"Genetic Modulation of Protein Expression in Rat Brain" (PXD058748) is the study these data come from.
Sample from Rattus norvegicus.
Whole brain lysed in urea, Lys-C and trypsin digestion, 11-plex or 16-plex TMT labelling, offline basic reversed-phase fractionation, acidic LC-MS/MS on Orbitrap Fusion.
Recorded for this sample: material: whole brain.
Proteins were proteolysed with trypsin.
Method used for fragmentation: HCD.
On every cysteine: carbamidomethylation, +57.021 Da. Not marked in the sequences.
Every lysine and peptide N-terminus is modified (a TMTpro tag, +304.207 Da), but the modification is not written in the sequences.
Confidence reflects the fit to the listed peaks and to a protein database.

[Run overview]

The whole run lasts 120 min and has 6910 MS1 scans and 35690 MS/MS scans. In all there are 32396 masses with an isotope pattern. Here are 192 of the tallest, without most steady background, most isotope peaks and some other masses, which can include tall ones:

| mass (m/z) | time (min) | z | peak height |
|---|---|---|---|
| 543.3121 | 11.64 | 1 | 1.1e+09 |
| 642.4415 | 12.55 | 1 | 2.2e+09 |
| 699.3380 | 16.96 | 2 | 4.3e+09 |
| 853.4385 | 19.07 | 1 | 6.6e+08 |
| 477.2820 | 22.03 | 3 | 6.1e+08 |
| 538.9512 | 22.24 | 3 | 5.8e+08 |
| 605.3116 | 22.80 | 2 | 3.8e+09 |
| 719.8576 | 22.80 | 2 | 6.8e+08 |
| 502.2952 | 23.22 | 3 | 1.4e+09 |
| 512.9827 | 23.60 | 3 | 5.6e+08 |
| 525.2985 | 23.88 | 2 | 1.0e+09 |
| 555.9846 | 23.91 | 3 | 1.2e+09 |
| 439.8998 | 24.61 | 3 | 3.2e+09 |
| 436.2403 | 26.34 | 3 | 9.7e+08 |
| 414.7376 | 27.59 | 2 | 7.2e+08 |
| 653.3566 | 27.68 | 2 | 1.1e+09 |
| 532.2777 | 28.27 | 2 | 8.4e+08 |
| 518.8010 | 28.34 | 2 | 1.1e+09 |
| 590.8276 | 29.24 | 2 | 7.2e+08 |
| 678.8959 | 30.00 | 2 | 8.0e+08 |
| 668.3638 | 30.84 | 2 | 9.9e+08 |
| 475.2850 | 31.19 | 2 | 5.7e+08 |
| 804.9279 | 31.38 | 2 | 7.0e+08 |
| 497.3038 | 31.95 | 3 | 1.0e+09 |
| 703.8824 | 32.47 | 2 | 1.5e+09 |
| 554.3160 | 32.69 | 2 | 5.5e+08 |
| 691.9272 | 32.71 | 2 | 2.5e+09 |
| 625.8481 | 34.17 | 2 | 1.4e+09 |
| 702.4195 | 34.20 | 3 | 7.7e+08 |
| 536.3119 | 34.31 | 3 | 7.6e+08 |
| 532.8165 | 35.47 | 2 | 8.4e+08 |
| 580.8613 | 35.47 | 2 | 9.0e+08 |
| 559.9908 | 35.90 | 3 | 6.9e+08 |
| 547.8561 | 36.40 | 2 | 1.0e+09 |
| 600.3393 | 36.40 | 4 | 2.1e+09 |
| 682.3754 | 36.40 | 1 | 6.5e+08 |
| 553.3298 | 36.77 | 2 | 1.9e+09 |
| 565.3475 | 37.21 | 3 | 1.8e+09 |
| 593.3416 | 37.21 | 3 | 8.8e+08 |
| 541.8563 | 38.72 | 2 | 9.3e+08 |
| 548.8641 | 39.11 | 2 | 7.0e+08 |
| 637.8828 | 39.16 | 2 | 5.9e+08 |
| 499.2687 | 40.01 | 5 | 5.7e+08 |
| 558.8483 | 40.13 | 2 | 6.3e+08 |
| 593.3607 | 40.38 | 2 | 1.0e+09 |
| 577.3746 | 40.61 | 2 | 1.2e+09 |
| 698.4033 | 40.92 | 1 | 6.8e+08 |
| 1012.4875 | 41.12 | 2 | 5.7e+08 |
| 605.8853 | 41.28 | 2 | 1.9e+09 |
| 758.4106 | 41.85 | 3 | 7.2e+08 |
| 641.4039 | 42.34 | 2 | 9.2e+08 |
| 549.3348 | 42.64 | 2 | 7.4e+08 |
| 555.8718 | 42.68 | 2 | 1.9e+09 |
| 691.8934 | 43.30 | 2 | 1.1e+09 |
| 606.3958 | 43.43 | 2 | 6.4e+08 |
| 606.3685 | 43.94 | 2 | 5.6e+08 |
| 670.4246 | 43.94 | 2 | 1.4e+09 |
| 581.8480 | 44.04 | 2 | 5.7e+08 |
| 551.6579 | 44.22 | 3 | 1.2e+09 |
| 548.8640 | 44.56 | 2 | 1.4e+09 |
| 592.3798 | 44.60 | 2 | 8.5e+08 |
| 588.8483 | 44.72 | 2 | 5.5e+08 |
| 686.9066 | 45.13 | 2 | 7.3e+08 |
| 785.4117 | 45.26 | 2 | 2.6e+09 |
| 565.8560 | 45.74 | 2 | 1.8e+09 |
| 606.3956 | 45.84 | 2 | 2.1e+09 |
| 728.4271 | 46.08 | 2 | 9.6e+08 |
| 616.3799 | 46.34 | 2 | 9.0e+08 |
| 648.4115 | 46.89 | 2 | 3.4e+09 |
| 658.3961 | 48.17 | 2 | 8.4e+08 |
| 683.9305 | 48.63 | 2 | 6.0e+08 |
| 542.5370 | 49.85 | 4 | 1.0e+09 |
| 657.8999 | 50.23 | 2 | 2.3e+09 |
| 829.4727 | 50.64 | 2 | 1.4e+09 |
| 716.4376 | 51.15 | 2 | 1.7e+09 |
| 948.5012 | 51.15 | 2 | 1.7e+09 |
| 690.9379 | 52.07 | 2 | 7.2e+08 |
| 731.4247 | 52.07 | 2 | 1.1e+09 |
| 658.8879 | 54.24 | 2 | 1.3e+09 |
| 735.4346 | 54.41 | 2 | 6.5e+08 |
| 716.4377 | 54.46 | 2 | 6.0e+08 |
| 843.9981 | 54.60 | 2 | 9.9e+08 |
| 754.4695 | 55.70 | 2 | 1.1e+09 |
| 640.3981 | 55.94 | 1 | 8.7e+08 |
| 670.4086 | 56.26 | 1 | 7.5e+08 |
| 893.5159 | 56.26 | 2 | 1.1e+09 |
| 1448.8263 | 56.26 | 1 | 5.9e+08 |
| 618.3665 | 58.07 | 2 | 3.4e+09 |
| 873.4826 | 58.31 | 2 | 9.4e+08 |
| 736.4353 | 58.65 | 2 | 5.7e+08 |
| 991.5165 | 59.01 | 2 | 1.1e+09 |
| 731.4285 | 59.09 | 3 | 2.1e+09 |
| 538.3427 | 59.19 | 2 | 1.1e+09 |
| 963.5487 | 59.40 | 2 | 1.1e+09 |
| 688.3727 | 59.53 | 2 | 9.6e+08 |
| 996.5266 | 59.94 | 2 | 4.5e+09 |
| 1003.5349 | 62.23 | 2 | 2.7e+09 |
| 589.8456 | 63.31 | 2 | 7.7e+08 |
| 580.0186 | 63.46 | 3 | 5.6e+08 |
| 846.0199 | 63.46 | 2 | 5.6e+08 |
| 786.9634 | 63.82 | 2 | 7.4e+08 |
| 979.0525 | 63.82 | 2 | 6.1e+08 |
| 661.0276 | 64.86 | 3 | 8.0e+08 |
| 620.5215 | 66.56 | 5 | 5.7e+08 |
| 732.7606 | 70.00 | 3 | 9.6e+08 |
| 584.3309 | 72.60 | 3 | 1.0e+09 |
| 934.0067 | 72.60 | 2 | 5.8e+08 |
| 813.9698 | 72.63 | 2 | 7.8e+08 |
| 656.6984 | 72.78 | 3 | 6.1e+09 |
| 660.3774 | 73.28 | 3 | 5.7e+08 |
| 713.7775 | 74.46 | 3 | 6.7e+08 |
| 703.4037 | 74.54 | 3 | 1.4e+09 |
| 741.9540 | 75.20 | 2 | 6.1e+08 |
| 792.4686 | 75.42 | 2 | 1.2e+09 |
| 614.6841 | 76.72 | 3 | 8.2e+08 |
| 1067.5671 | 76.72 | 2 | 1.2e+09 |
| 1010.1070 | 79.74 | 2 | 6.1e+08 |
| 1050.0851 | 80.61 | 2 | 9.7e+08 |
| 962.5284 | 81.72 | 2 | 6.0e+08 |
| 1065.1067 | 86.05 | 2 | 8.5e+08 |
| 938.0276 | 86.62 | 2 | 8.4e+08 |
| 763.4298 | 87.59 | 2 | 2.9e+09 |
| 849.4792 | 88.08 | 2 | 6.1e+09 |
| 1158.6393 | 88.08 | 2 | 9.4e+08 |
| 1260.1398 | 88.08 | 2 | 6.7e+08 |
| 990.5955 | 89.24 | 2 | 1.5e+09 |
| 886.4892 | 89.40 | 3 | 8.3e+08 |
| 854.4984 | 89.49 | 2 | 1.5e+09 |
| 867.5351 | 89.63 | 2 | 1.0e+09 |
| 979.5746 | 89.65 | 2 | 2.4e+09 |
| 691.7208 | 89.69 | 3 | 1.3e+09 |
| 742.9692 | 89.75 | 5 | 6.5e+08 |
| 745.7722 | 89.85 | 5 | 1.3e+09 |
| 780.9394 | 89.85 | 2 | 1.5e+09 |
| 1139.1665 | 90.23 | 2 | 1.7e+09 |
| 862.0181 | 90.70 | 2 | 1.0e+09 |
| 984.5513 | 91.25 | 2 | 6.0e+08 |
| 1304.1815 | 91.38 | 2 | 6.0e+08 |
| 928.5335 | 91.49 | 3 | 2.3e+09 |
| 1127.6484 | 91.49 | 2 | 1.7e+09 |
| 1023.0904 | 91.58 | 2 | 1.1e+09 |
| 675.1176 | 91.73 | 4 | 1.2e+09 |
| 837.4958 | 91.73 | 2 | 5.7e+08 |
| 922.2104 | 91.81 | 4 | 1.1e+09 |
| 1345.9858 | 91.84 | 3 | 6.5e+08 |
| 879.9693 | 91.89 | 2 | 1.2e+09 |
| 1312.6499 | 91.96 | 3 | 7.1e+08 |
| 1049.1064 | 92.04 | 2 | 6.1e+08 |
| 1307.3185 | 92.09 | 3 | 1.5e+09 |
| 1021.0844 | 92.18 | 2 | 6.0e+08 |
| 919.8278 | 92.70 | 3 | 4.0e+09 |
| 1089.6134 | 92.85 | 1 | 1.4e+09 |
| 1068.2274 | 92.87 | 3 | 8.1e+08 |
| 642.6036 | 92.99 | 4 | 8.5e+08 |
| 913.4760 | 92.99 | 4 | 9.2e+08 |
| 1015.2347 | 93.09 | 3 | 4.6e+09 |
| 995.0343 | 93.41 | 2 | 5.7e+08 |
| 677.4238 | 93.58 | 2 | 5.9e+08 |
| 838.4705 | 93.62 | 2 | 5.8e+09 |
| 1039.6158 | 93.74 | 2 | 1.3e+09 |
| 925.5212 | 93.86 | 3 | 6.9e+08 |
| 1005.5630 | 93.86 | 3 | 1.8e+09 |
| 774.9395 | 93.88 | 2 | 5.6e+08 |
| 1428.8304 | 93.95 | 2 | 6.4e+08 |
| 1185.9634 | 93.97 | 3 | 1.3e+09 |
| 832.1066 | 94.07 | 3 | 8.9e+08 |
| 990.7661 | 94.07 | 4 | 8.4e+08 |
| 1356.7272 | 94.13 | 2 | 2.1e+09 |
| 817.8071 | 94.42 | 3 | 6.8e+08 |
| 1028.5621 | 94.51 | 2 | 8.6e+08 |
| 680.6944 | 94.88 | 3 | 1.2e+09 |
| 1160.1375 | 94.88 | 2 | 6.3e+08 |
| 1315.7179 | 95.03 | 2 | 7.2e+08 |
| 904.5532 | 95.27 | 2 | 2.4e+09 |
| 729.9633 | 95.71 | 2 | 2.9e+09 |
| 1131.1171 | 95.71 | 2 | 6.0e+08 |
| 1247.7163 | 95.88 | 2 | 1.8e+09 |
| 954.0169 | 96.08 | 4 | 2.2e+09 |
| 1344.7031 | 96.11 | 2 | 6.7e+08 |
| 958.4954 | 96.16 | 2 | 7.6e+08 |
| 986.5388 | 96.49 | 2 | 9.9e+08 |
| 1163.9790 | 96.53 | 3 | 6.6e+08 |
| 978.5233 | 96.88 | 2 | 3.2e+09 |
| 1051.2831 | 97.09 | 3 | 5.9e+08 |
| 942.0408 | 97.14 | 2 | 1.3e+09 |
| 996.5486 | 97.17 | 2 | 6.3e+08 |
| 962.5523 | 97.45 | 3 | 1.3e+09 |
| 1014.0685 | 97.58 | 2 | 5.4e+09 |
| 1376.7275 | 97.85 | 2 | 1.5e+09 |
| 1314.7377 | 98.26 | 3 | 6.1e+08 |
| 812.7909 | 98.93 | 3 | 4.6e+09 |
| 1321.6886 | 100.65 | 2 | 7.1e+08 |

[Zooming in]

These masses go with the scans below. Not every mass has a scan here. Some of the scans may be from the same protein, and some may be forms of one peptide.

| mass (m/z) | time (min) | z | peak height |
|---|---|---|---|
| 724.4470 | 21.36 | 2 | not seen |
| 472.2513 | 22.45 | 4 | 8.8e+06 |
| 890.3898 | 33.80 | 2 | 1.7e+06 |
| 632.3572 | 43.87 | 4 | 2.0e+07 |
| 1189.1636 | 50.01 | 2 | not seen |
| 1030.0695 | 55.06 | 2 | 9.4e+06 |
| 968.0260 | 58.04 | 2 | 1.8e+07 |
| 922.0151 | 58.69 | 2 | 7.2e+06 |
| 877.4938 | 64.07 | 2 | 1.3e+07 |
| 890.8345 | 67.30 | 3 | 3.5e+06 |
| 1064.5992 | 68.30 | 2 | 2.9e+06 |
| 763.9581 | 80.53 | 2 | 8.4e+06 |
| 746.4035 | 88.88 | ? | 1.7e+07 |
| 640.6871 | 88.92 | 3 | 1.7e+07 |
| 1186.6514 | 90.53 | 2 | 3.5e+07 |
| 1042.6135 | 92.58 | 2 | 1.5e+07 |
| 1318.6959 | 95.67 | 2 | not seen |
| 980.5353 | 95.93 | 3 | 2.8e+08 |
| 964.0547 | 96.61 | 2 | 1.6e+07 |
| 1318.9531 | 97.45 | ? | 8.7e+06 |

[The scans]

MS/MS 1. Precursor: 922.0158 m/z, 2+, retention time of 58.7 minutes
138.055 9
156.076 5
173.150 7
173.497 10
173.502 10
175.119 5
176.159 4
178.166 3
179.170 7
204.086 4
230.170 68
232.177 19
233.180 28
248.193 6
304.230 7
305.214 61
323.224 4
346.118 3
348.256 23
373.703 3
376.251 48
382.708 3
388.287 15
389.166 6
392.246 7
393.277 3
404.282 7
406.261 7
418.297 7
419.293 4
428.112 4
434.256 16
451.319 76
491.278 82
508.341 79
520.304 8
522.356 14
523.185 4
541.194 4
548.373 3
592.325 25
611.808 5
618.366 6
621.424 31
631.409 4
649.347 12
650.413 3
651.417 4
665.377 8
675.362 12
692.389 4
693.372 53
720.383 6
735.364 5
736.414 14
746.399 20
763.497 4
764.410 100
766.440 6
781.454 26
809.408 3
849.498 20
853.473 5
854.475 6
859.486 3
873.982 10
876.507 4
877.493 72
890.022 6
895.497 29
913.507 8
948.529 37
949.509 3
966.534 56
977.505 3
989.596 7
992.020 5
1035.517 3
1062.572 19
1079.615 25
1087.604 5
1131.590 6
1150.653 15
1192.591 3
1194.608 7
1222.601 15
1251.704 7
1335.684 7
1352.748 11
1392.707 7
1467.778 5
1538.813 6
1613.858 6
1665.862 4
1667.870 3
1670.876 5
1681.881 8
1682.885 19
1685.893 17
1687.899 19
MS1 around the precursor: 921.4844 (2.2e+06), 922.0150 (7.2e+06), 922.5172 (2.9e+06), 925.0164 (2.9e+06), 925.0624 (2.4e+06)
Assignment: ADTTAIANCLGK, high, 99%
From: Huntingtin interacting protein 1 (Hip1, A0ABK0LGQ7)
Peak identities: 305.214 tag ion | 346.118 internal-ANC | 348.256 a1 | 376.251 b1 | 389.166 internal-DTTA | 451.319 y1 | 491.278 b2 | 508.341 y2 | 592.325 b3 | 621.424 y3 | 665.377 a4 | 675.362 b4-18 | 693.372 b4 | 736.414 a5 | 746.399 b5-18 | 764.410 b5 | 781.454 y4 | 849.498 a6 | 859.486 b6-18 | 877.493 b6 | 895.497 y5 | 913.507 prec-17(2+) | 948.529 b7 | 949.509 y6-17 | 966.534 y6 | 1062.572 b8 | 1079.615 y7 | 1150.653 y8 | 1194.608 a9 | 1222.601 b9 | 1251.704 y9 | 1335.684 b10 | 1352.748 y10 | 1392.707 b11 | 1467.778 y11

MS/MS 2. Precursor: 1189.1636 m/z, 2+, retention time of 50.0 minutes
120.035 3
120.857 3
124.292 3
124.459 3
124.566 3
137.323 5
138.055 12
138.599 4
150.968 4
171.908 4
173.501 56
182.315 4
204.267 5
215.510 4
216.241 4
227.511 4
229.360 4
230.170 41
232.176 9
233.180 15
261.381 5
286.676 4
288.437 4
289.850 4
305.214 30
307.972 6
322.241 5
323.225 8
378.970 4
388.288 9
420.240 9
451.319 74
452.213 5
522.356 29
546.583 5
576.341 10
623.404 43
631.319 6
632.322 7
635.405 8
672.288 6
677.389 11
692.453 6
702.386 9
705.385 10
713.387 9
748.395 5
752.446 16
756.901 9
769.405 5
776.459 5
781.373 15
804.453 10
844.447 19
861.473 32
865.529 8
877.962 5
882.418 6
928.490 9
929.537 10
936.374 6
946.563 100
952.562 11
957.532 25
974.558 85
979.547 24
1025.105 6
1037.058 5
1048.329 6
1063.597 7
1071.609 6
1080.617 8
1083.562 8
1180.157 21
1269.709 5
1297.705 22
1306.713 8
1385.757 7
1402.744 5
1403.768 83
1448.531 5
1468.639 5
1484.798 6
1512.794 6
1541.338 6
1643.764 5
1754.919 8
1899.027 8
Assignment: DREVGIPPEQSLETAK, high, 99%
From: Actin-related protein 3 (Actr3, Q4V7C7)
Peak identities: 305.214 tag ion | 420.240 b1 | 451.319 y1 | 452.213 internal-PPEQ | 522.356 y2 | 576.341 b2 | 623.404 y3 | 677.389 a3 | 702.386 y10(2+) | 705.385 b3 | 713.387 b10(2+) | 748.395 b11-17(2+) | 752.446 y4 | 756.901 b11(2+) | 776.459 a4 | 804.453 b4 | 844.447 b5-17 | 861.473 b5 | 865.529 y5 | 877.962 b13(2+) | 928.490 b14(2+) | 946.563 a6 | 952.562 y6 | 957.532 b6-17 | 974.558 b6 | 979.547 y15(2+) | 1063.597 y7-17 | 1071.609 b7 | 1080.617 y7 | 1180.157 prec-18(2+) | 1269.709 a9 | 1297.705 b9 | 1306.713 y9 | 1385.757 y10-18 | 1403.768 y10 | 1484.798 a11 | 1512.794 b11 | 1754.919 b13

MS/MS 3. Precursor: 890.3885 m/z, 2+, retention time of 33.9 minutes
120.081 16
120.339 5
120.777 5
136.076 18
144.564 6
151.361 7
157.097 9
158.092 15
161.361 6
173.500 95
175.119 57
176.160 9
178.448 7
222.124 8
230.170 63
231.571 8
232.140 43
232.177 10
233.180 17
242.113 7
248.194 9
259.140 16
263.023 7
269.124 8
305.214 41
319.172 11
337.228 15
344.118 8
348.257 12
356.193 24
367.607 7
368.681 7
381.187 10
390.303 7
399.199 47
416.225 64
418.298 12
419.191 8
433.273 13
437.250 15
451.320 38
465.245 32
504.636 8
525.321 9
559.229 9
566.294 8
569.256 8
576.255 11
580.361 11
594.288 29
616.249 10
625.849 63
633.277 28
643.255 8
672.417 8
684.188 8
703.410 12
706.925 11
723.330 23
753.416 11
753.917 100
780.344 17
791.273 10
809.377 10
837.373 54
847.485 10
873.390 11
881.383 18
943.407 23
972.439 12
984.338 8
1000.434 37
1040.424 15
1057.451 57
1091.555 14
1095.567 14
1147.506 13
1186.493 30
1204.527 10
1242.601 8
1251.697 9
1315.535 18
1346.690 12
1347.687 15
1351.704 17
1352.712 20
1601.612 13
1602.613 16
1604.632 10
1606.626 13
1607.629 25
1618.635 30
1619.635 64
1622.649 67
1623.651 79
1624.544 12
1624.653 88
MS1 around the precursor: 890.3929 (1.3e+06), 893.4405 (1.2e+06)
Assignment: CEENYFGCPSGR, high, 99%
From: LDL receptor related protein 1B (Lrp1b, F1M443)
Peak identities: 120.081 F immonium | 136.076 Y immonium | 158.092 y1-17 | 175.119 y1 | 232.140 y2 | 242.113 internal-PSG | 305.214 tag ion | 319.172 y3 | 399.199 y4-17 | 416.225 y4 | 437.250 a1 | 465.245 b1 | 559.229 y5-17 | 566.294 a2 | 576.255 y5 | 594.288 b2 | 616.249 y6-17 | 633.277 y6 | 723.330 b3 | 780.344 y7 | 809.377 a4 | 837.373 b4 | 881.383 prec-18(2+) | 943.407 y8 | 972.439 a5 | 1000.434 b5 | 1040.424 y9-17 | 1057.451 y9 | 1147.506 b6 | 1186.493 y10 | 1204.527 b7 | 1315.535 y11

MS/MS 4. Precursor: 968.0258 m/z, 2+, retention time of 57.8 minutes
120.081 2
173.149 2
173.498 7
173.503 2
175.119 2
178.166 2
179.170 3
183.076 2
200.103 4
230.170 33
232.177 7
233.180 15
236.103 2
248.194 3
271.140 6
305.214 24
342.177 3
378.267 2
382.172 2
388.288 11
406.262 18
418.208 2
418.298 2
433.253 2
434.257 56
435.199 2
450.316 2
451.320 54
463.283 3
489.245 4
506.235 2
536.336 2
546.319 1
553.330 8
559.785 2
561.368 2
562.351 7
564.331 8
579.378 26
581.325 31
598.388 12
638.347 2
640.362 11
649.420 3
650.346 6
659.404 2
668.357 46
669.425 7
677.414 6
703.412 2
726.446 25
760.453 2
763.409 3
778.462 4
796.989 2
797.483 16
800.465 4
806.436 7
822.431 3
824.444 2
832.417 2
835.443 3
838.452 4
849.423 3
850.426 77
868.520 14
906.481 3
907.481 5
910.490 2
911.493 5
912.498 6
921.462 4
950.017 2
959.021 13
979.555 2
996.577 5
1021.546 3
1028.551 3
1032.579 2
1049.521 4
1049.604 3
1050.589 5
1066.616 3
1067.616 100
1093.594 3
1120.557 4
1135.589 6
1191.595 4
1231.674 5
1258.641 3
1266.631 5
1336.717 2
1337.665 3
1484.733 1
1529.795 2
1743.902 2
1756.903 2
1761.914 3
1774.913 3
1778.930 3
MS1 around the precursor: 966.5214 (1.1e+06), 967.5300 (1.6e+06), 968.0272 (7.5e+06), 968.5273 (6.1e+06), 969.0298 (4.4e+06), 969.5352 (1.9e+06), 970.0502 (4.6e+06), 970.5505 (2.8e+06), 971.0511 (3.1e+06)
Assignment: TGTLTENNMAFK, high, 99%
From: Phospholipid-transporting ATPase (Atp11a, D4A7K5)
Peak identities: 120.081 F immonium | 305.214 tag ion | 378.267 a1 | 406.262 b1 | 451.320 y1 | 463.283 b2 | 536.336 a3 | 546.319 b3-18 | 564.331 b3 | 598.388 y2 | 649.420 a4 | 659.404 b4-18 | 669.425 y3 | 677.414 b4 | 760.453 b5-18 | 778.462 b5 | 800.465 y4 | 959.021 prec-18(2+) | 1021.546 b7 | 1028.551 y6 | 1135.589 b8 | 1258.641 y8 | 1266.631 b9 | 1337.665 b10 | 1484.733 b11 | 1529.795 y11

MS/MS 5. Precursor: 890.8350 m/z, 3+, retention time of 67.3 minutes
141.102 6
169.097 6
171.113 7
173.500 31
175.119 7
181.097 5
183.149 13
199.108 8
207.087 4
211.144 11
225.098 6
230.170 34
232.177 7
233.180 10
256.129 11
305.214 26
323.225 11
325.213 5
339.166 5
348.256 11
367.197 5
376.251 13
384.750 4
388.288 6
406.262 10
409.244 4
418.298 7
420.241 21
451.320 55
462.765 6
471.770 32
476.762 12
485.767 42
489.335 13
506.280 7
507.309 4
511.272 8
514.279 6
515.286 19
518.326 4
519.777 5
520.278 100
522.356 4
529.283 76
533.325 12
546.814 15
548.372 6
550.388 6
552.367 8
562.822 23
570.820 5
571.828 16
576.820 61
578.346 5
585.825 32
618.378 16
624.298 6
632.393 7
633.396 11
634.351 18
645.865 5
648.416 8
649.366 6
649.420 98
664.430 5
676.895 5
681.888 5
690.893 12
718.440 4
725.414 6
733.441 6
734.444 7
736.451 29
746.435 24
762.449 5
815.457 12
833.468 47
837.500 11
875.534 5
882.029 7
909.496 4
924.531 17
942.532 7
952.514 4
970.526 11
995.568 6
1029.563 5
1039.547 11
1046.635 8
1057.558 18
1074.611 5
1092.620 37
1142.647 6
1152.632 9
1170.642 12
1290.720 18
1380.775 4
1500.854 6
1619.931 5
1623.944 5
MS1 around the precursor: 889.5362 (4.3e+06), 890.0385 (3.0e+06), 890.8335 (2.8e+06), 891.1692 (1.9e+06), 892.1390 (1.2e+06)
Assignment: ALEQSHSLPLPTPASTSPTK, high, 99%
From: Guanine nucleotide exchange factor DBS (Mcf2l, Q63406)
Peak identities: 141.102 internal-PA-28 | 169.097 internal-PA | 171.113 internal-PT-28 | 181.097 internal-PT-18 | 183.149 internal-LP-28 | 199.108 internal-PT | 207.087 internal-SH-18 | 211.144 internal-LP | 225.098 internal-SH | 256.129 internal-PAS | 305.214 tag ion | 325.213 y3(2+) | 348.256 a1 | 367.197 internal-PTPA | 376.251 b1 | 409.244 internal-PLPT | 451.320 y1 | 462.765 y6(2+) | 476.762 b6-18(2+) | 485.767 b6(2+) | 489.335 b2 | 520.278 b7-18(2+) | 529.283 b7(2+) | 546.814 y8(2+) | 552.367 y2 | 576.820 b8-18(2+) | 585.825 b8(2+) | 618.378 b3 | 632.393 y3-17 | 634.351 b9(2+) | 645.865 y10(2+) | 649.420 y3 | 681.888 b10-18(2+) | 690.893 b10(2+) | 718.440 y4-18 | 736.451 y4 | 746.435 b4 | 815.457 b5-18 | 833.468 b5 | 837.500 y5 | 924.531 y6 | 942.532 a6 | 952.514 b6-18 | 970.526 b6 | 995.568 y7 | 1029.563 a7 | 1039.547 b7-18 | 1057.558 b7 | 1074.611 y8-18 | 1092.620 y8 | 1142.647 a8 | 1152.632 b8-18 | 1170.642 b8 | 1290.720 y10 | 1380.775 b10 | 1500.854 y12

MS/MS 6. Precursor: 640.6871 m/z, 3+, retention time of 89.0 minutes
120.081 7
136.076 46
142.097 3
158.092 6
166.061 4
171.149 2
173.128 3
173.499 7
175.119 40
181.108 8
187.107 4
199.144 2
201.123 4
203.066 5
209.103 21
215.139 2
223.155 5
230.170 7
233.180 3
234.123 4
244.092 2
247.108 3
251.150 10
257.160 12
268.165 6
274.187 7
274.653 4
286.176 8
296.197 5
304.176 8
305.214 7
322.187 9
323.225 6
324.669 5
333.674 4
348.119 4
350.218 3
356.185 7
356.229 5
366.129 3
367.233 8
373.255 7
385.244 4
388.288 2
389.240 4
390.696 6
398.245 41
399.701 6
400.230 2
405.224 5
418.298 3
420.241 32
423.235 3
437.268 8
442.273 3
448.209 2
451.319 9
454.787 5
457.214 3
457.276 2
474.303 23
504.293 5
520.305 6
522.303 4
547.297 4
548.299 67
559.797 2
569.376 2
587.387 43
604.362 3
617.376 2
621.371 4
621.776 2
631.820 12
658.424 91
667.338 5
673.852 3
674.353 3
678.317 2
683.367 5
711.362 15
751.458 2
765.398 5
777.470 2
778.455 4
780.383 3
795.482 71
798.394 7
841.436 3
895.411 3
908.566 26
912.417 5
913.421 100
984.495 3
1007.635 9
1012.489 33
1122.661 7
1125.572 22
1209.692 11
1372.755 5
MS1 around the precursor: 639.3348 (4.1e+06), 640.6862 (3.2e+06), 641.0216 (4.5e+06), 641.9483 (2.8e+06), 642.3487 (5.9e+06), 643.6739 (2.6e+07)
Assignment: DQYSDVLHALTVVR, high, 99%
From: TBC1 domain family member 7 (Tbc1d7, A0ABK0M1L8)
Peak identities: 136.076 Y immonium | 158.092 y1-17 | 171.149 internal-VV-28 | 173.128 internal-TV-28 | 175.119 y1 | 181.108 internal-HA-28 | 199.144 internal-VV | 201.123 internal-TV | 203.066 internal-SD | 209.103 internal-HA | 215.139 internal-LT | 223.155 internal-LH-28 | 251.150 internal-LH | 257.160 y2-17 | 268.165 internal-ALT-18 | 274.187 y2 | 286.176 internal-ALT | 305.214 tag ion | 322.187 internal-LHA | 348.119 internal-YSD-18 | 350.218 internal-VLH | 356.229 y3-17 | 366.129 internal-YSD | 373.255 y3 | 385.244 internal-ALTV | 389.240 y7-18(2+) | 398.245 y7(2+) | 420.241 b1 | 423.235 internal-HALT | 454.787 y8(2+) | 457.276 y4-17 | 474.303 y4 | 520.305 a2 | 548.299 b2 | 569.376 y5-18 | 587.387 y5 | 631.820 b8(2+) | 658.424 y6 | 667.338 b9(2+) | 683.367 a3 | 711.362 b3 | 765.398 b11-18(2+) | 777.470 y7-18 | 778.455 y7-17 | 780.383 b4-18 | 795.482 y7 | 798.394 b4 | 895.411 b5-18 | 908.566 y8 | 913.421 b5 | 984.495 a6 | 1007.635 y9 | 1012.489 b6 | 1122.661 y10 | 1125.572 b7 | 1209.692 y11 | 1372.755 y12

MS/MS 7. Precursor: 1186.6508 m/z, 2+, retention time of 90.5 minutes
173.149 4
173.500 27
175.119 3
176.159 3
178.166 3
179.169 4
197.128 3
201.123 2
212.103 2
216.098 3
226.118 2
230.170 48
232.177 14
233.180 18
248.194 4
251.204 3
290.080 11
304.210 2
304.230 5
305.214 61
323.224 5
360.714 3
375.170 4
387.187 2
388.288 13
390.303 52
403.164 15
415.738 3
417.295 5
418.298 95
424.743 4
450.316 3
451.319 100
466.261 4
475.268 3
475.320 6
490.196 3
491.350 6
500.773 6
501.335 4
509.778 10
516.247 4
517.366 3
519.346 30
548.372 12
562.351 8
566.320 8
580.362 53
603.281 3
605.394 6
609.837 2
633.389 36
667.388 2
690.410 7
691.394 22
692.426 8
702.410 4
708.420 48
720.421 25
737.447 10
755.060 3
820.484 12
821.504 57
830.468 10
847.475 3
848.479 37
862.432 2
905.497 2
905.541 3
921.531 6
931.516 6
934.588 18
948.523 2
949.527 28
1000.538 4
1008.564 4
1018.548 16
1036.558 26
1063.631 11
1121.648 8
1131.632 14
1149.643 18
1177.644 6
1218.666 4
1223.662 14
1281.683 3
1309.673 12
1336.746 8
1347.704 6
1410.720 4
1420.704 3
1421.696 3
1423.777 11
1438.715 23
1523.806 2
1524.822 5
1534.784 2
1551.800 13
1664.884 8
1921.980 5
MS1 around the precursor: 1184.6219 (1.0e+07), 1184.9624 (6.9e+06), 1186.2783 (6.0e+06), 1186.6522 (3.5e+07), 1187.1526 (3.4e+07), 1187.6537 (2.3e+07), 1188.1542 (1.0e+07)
Assignment: LTNSQTSLCEILQEK, high, 99%
From: Adenylate cyclase type 9 (Adcy9, M0R5U4)
Peak identities: 201.123 internal-SL | 216.098 internal-TN | 290.080 internal-CE | 305.214 tag ion | 390.303 a1 | 403.164 internal-LCE | 418.298 b1 | 451.319 y1 | 490.196 internal-SLCE | 491.350 a2 | 501.335 b2-18 | 516.247 internal-LCEI | 519.346 b2 | 562.351 y2-18 | 580.362 y2 | 605.394 a3 | 633.389 b3 | 690.410 y3-18 | 691.394 y3-17 | 692.426 a4 | 702.410 b4-18 | 708.420 y3 | 720.421 b4 | 820.484 a5 | 821.504 y4 | 830.468 b5-18 | 848.479 b5 | 921.531 a6 | 931.516 b6-18 | 934.588 y5 | 949.527 b6 | 1008.564 a7 | 1018.548 b7-18 | 1036.558 b7 | 1063.631 y6 | 1121.648 a8 | 1131.632 b8-18 | 1149.643 b8 | 1177.644 prec-18(2+) | 1223.662 y7 | 1281.683 a9 | 1309.673 b9 | 1336.746 y8 | 1410.720 a10 | 1420.704 b10-18 | 1421.696 b10-17 | 1423.777 y9 | 1438.715 b10 | 1523.806 a11 | 1524.822 y10 | 1534.784 b11-17 | 1551.800 b11 | 1664.884 b12 | 1921.980 b14

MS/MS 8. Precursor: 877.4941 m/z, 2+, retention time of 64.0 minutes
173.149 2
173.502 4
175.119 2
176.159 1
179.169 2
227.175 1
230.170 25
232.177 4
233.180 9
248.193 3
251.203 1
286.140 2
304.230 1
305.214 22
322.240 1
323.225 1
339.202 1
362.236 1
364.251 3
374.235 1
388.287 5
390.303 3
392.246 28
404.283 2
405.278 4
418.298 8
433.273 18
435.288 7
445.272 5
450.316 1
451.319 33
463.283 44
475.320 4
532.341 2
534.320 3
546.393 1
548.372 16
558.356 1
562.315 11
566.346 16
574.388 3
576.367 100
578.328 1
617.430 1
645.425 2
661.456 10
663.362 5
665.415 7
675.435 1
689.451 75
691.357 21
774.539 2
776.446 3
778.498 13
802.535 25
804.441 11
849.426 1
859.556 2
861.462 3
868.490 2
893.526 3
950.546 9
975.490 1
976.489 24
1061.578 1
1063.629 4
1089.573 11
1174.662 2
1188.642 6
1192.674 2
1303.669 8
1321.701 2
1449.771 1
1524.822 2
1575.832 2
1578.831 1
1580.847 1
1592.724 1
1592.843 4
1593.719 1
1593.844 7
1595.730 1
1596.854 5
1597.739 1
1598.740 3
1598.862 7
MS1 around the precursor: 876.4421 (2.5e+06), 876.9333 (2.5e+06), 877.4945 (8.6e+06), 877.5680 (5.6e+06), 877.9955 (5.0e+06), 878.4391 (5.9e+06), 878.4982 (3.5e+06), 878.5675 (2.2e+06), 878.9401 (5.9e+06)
Assignment: QEELGDLVDK, high, 99%
From: Huntingtin interacting protein 1 (Hip1, A0ABK0LGQ7)
Peak identities: 286.140 internal-LGD | 305.214 tag ion | 405.278 a1 | 433.273 b1 | 451.319 y1 | 534.320 a2 | 562.315 b2 | 566.346 y2 | 663.362 a3 | 665.415 y3 | 691.357 b3 | 776.446 a4 | 778.498 y4 | 804.441 b4 | 861.462 b5 | 868.490 prec-18(2+) | 893.526 y5 | 950.546 y6 | 976.489 b6 | 1061.578 a7 | 1063.629 y7 | 1089.573 b7 | 1174.662 y8-18 | 1188.642 b8 | 1192.674 y8 | 1303.669 b9

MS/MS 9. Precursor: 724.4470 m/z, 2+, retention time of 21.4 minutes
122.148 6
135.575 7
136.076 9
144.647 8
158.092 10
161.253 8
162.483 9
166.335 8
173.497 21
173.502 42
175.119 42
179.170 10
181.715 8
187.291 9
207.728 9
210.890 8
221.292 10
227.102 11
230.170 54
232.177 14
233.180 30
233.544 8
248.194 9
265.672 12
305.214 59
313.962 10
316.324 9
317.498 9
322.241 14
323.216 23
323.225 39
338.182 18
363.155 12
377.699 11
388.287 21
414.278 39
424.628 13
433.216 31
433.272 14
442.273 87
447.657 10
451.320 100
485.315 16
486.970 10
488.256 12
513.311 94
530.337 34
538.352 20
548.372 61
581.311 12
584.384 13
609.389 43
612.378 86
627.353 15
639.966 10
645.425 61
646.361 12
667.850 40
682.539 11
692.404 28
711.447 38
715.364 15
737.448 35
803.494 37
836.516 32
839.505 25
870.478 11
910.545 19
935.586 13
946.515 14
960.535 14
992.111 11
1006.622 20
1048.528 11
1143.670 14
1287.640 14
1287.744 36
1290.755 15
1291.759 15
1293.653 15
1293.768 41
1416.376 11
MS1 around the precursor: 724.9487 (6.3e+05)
Assignment: HAVVQASK, high, 99%
From: Copine-2 (Cpne2, F1M1L9)
Peak identities: 305.214 tag ion | 414.278 a1 | 442.273 b1 | 451.320 y1 | 485.315 a2 | 513.311 b2 | 538.352 y2 | 584.384 a3 | 609.389 y3 | 612.378 b3 | 711.447 b4 | 737.448 y4 | 836.516 y5 | 839.505 b5 | 910.545 b6 | 935.586 y6 | 1006.622 y7

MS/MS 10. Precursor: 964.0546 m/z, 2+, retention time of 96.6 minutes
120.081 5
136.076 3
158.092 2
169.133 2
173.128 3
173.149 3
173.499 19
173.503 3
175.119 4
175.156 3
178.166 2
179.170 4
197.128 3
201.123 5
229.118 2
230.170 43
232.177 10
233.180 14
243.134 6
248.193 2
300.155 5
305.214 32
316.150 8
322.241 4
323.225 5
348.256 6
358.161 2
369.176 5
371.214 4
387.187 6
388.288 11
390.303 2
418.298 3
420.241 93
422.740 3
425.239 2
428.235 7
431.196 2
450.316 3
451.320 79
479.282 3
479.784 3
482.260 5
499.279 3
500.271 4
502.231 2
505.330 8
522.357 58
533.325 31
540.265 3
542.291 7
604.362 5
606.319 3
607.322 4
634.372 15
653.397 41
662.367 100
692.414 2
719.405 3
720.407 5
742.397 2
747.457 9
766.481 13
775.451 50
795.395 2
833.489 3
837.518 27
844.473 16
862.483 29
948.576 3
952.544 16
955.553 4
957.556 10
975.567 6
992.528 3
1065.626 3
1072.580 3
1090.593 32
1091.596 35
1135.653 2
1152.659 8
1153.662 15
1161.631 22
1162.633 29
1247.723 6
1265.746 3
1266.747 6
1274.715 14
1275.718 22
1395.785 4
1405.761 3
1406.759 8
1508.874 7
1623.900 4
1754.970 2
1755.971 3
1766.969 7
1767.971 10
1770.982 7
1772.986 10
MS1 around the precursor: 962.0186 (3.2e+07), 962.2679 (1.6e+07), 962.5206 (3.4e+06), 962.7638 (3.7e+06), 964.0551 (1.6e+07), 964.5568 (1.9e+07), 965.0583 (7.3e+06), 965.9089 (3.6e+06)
Assignment: DLEISIDALMAK, high, 99%
From: Unconventional myosin-VI (Myo6, A0A8I6ACM8)
Peak identities: 173.128 internal-IS-28 | 201.123 internal-IS | 229.118 internal-ID | 243.134 internal-LE | 300.155 internal-IDA | 305.214 tag ion | 316.150 internal-SID | 387.187 internal-SIDA | 420.241 b1 | 431.196 internal-DALM | 451.320 y1 | 505.330 a2 | 522.357 y2 | 533.325 b2 | 634.372 a3 | 653.397 y3 | 662.367 b3 | 747.457 a4 | 766.481 y4 | 775.451 b4 | 837.518 y5 | 844.473 b5-18 | 862.483 b5 | 952.544 y6 | 957.556 b6-18 | 975.567 b6 | 1065.626 y7 | 1072.580 b7-18 | 1090.593 b7 | 1091.596 b7 isotope | 1152.659 y8 | 1161.631 b8 | 1162.633 b8 isotope | 1247.723 y9-18 | 1265.746 y9 | 1274.715 b9 | 1405.761 b10

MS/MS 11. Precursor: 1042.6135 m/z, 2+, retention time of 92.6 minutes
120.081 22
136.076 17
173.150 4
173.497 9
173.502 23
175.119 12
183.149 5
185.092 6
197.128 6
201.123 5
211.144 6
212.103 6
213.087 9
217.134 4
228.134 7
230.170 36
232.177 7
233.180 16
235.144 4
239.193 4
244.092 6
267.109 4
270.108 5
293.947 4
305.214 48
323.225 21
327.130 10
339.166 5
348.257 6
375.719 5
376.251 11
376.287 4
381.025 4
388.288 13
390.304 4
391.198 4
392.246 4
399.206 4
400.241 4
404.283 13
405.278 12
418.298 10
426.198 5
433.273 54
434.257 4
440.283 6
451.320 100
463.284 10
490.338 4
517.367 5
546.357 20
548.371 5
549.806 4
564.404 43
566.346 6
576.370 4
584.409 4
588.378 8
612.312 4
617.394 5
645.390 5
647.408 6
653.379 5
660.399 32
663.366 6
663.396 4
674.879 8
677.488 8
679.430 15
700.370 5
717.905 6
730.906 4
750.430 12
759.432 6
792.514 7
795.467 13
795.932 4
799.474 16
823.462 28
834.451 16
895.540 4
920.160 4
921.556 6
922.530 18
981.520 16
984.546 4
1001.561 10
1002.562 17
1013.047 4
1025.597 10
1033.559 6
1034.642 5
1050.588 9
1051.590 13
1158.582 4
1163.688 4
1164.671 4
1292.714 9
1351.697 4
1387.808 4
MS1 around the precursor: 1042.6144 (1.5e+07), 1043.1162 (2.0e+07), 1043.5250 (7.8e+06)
Assignment: QLNYVQLEIDIK, high, 99%
From: Twinfilin-1 (Twf1, Q5RJR2)
Peak identities: 136.076 Y immonium | 305.214 tag ion | 391.198 internal-LNY | 405.278 a1 | 433.273 b1 | 451.320 y1 | 546.357 b2 | 564.404 y2 | 660.399 b3 | 679.430 y3 | 792.514 y4 | 795.467 a4 | 823.462 b4 | 921.556 y5 | 922.530 b5 | 1033.559 b6-17 | 1034.642 y6 | 1050.588 b6 | 1292.714 b8

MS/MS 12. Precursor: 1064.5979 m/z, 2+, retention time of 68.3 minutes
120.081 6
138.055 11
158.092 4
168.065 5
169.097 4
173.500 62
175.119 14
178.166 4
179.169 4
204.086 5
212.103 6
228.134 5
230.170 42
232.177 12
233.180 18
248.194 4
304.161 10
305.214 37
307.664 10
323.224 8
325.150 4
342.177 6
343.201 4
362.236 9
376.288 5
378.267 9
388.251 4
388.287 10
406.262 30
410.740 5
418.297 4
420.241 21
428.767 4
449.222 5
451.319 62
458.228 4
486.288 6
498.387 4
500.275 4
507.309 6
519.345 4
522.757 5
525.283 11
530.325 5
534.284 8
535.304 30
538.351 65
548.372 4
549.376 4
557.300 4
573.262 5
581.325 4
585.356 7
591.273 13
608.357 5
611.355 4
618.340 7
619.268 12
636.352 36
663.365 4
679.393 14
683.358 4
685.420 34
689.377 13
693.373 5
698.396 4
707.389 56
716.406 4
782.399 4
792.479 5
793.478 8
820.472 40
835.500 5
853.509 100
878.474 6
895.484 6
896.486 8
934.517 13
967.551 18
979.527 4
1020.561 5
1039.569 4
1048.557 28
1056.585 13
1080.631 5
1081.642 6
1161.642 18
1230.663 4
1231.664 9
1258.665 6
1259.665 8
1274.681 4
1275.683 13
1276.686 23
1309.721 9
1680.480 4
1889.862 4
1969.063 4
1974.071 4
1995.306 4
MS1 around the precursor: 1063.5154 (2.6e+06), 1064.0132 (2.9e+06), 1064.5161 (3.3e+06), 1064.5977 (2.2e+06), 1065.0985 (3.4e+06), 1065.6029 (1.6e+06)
Assignment: TETAINNLNPAFSK, high, 99%
From: Copine-2 (Cpne2, F1M1L9)
Peak identities: 120.081 F immonium | 169.097 internal-PA | 212.103 internal-NP | 228.134 internal-IN | 305.214 tag ion | 342.177 internal-INN | 378.267 a1 | 406.262 b1 | 451.319 y1 | 507.309 a2 | 535.304 b2 | 538.351 y2 | 608.357 a3 | 618.340 b3-18 | 636.352 b3 | 679.393 a4 | 685.420 y3 | 689.377 b4-18 | 707.389 b4 | 792.479 a5 | 820.472 b5 | 835.500 y5-18 | 853.509 y5 | 934.517 b6 | 967.551 y6 | 1020.561 a7 | 1048.557 b7 | 1080.631 y7 | 1081.642 y7 isotope | 1161.642 b8 | 1258.665 b9-17 | 1259.665 b9-17 isotope | 1275.683 b9

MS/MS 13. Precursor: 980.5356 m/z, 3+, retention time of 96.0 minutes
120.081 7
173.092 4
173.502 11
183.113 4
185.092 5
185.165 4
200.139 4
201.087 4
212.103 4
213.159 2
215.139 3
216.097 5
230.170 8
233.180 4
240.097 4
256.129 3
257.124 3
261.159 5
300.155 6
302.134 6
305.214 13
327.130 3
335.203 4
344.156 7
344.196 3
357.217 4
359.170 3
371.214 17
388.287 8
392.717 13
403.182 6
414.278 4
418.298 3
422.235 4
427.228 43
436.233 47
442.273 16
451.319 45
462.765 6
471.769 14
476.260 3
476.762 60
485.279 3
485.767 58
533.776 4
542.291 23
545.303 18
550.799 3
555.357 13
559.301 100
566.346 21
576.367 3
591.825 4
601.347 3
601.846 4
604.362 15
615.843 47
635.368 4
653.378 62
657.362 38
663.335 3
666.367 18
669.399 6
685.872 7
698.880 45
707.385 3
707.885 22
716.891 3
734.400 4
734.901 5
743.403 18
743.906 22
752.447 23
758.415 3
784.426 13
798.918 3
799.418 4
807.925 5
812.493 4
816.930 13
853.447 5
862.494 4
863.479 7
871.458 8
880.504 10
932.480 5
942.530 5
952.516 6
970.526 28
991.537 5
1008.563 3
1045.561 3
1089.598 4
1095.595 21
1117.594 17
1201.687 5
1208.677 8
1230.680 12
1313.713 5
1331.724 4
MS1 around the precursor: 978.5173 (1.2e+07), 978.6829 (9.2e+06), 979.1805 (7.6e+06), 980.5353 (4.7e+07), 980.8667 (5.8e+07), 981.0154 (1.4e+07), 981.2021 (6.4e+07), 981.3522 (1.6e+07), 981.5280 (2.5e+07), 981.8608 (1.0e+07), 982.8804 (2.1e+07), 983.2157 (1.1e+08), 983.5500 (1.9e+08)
Assignment: HINDSVFLTTAEVISQQVSDK, high, 99%
From: NADP-dependent malic enzyme (Me1, P13697)
Peak identities: 120.081 F immonium | 173.092 internal-TA | 185.165 internal-VI-28 | 201.087 internal-AE | 213.159 internal-VI | 215.139 internal-LT | 216.097 internal-SQ | 257.124 internal-QQ | 261.159 internal-FL | 300.155 internal-AEV | 302.134 internal-DSV | 305.214 tag ion | 335.203 b3(2+) | 344.156 internal-SQQ | 392.717 b4(2+) | 403.182 internal-TTAE | 414.278 a1 | 427.228 b5-18(2+) | 436.233 b5(2+) | 442.273 b1 | 451.319 y1 | 476.762 b6-18(2+) | 485.767 b6(2+) | 555.357 b2 | 559.301 b7(2+) | 566.346 y2 | 615.843 b8(2+) | 635.368 y3-18 | 653.378 y3 | 657.362 b9-18(2+) | 666.367 b9(2+) | 669.399 b3 | 707.885 b10-18(2+) | 716.891 b10(2+) | 743.403 b11-18(2+) | 743.906 b11-18(2+) isotope | 752.447 y4 | 784.426 b4 | 807.925 b12-18(2+) | 816.930 b12(2+) | 853.447 b5-18 | 862.494 y5-18 | 863.479 y5-17 | 871.458 b5 | 880.504 y5 | 942.530 a6 | 952.516 b6-18 | 970.526 b6 | 991.537 y6-17 | 1008.563 y6 | 1089.598 a7 | 1095.595 y7 | 1117.594 b7 | 1208.677 y8 | 1230.680 b8 | 1313.713 b9-18 | 1331.724 b9

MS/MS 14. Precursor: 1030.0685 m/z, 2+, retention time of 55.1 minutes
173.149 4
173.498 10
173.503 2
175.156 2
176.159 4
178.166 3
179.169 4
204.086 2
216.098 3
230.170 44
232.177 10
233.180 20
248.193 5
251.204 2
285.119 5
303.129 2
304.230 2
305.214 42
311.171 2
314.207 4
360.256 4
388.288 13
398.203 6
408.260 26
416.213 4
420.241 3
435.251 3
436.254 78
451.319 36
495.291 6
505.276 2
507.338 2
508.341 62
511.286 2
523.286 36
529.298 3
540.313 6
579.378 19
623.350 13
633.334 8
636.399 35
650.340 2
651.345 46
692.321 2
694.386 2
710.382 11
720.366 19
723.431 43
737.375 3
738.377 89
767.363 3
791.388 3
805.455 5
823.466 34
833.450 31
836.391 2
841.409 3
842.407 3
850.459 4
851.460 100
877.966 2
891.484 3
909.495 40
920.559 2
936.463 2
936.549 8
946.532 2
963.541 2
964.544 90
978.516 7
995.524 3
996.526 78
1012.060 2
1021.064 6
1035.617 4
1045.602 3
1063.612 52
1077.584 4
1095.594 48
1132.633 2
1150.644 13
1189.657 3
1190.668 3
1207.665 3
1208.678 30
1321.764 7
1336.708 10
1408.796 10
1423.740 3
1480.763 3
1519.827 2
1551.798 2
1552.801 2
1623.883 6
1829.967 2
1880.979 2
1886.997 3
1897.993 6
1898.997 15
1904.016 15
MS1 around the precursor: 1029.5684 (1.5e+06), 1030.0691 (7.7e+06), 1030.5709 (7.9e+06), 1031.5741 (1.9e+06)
Assignment: MSQSIIVSGESGAGK, high, 99%
From: Unconventional myosin-VI (Myo6, A0A8I6ACM8)
Peak identities: 216.098 internal-SQ | 285.119 internal-SQS-18 | 303.129 internal-SQS | 305.214 tag ion | 314.207 internal-SII | 408.260 a1 | 416.213 internal-SQSI | 436.254 b1 | 451.319 y1 | 495.291 a2 | 505.276 b2-18 | 508.341 y2 | 523.286 b2 | 579.378 y3 | 623.350 a3 | 633.334 b3-18 | 636.399 y4 | 651.345 b3 | 710.382 a4 | 720.366 b4-18 | 723.431 y5 | 738.377 b4 | 823.466 a5 | 833.450 b5-18 | 851.460 b5 | 891.484 y7-18 | 909.495 y7 | 936.549 a6 | 946.532 b6-18 | 964.544 b6 | 978.516 y8-18 | 996.526 y8 | 1021.064 prec-18(2+) | 1035.617 a7 | 1045.602 b7-18 | 1063.612 b7 | 1077.584 y9-18 | 1095.594 y9 | 1132.633 b8-18 | 1150.644 b8 | 1189.657 b9-18 | 1190.668 y10-18 | 1207.665 b9 | 1208.678 y10 | 1321.764 y11 | 1336.708 b10 | 1408.796 y12 | 1423.740 b11 | 1480.763 b12 | 1519.827 y13-17 | 1551.798 b13 | 1552.801 b13 isotope | 1623.883 y14

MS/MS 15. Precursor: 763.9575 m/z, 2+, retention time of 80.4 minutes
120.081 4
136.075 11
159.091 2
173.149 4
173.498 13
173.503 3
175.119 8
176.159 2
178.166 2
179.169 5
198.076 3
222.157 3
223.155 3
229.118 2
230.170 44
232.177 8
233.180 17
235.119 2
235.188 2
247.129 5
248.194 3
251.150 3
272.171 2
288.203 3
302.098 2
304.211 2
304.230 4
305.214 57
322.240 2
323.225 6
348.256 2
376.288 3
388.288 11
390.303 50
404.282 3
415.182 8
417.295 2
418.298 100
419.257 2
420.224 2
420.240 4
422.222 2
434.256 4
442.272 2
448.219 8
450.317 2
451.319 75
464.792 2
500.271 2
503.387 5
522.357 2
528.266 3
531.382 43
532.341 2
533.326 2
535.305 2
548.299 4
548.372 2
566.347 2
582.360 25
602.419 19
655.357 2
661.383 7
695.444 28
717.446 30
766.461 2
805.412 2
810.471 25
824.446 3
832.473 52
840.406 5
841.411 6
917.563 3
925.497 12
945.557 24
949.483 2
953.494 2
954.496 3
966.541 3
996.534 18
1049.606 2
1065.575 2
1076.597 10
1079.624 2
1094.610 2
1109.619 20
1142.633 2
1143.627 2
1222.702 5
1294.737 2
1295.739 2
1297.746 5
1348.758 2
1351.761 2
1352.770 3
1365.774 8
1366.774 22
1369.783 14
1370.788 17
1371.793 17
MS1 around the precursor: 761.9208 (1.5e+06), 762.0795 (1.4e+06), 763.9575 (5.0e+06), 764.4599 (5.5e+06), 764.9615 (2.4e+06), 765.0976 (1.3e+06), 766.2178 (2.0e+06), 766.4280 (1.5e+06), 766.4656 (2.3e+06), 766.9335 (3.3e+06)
Assignment: IIADDLMK, high, 99%
From: Adenylate cyclase type 9 (Adcy9, M0R5U4)
Peak identities: 229.118 internal-DL | 302.098 internal-ADD | 305.214 tag ion | 390.303 a1 | 415.182 internal-IADD | 418.298 b1 | 451.319 y1 | 503.387 a2 | 531.382 b2 | 582.360 y2 | 602.419 b3 | 695.444 y3 | 717.446 b4 | 810.471 y4 | 832.473 b5 | 917.563 a6 | 925.497 y5 | 945.557 b6 | 996.534 y6 | 1076.597 b7 | 1109.619 y7

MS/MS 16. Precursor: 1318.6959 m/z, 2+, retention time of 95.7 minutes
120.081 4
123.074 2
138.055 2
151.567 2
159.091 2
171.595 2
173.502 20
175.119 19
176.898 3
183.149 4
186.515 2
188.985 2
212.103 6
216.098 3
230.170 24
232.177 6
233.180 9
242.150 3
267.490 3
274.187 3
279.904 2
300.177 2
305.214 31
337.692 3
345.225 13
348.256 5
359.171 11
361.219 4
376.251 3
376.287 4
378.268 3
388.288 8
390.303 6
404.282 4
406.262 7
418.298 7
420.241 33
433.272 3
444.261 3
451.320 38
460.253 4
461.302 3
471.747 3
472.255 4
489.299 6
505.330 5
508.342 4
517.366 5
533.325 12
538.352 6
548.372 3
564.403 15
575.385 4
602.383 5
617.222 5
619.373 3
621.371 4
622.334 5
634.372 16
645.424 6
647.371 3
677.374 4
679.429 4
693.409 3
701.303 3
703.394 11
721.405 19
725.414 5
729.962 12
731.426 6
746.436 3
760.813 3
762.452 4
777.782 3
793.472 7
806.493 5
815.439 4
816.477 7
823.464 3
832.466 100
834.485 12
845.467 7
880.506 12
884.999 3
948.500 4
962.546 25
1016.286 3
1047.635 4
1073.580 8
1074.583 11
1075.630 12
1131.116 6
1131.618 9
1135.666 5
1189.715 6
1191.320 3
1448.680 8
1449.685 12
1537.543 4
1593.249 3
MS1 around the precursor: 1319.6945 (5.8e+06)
Assignment: DLTSIQLLPSGEMDPNFISVR, high, 99%
From: Rab3 GTPase-activating protein non-catalytic subunit (Rab3gap2, Q5U1Z0)
Peak identities: 120.081 F immonium | 175.119 y1 | 274.187 y2 | 305.214 tag ion | 359.171 internal-PNF | 361.219 y3 | 420.241 b1 | 472.255 internal-PNFI | 505.330 a2 | 533.325 b2 | 617.222 internal-PSGEMD | 621.371 y5 | 634.372 b3 | 693.409 a4 | 703.394 b4-18 | 721.405 b4 | 806.493 a5 | 815.439 y7-17 | 816.477 b5-18 | 832.466 y7 | 834.485 b5 | 962.546 b6 | 1047.635 a7 | 1075.630 b7 | 1448.680 y13 | 1449.685 y13 isotope

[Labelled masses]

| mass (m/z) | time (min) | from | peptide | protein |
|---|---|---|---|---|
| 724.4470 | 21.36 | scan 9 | HAVVQASK | Cpne2 |
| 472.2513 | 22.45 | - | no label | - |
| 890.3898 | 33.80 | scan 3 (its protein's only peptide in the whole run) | CEENYFGCPSGR | Lrp1b (rests on one peptide) |
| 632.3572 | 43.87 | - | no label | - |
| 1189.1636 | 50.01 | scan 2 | DREVGIPPEQSLETAK | Actr3 |
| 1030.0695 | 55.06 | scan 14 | MSQSIIVSGESGAGK | Myo6 |
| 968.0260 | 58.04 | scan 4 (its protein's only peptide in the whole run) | TGTLTENNMAFK | Atp11a (rests on one peptide) |
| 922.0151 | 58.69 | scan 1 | ADTTAIANCLGK | Hip1 |
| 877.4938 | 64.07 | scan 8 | QEELGDLVDK | Hip1 |
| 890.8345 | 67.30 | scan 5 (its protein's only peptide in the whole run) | ALEQSHSLPLPTPASTSPTK | Mcf2l (rests on one peptide) |
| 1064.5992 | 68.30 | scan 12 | TETAINNLNPAFSK | Cpne2 |
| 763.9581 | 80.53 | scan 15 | IIADDLMK | Adcy9 |
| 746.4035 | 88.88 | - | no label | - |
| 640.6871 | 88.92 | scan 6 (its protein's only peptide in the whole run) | DQYSDVLHALTVVR | Tbc1d7 (rests on one peptide) |
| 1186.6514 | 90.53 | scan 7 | LTNSQTSLCEILQEK | Adcy9 |
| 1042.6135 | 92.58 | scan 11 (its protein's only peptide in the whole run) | QLNYVQLEIDIK | Twf1 (rests on one peptide) |
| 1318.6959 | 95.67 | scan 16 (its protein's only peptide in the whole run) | DLTSIQLLPSGEMDPNFISVR | Rab3gap2 (rests on one peptide) |
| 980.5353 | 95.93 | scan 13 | HINDSVFLTTAEVISQQVSDK | Me1 |
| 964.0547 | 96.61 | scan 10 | DLEISIDALMAK | Myo6 |
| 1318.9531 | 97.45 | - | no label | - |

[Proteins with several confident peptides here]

- Scans 1 and 8: 2 peptides of Huntingtin interacting protein 1 (Hip1, A0ABK0LGQ7). These scans cover residues 760-771 and 788-797 of its 1049 residues.
- Scans 7 and 15: 2 peptides of Adenylate cyclase type 9 (Adcy9, M0R5U4). These scans cover residues 341-348 and 704-718 of its 1373 residues.
- Scans 9 and 12: 2 peptides of Copine-2 (Cpne2, F1M1L9). These scans cover residues 64-77 and 455-462 of its 548 residues.
- Scans 10 and 14: 2 peptides of Unconventional myosin-VI (Myo6, A0A8I6ACM8). These scans cover residues 143-157 and 873-884 of its 1294 residues.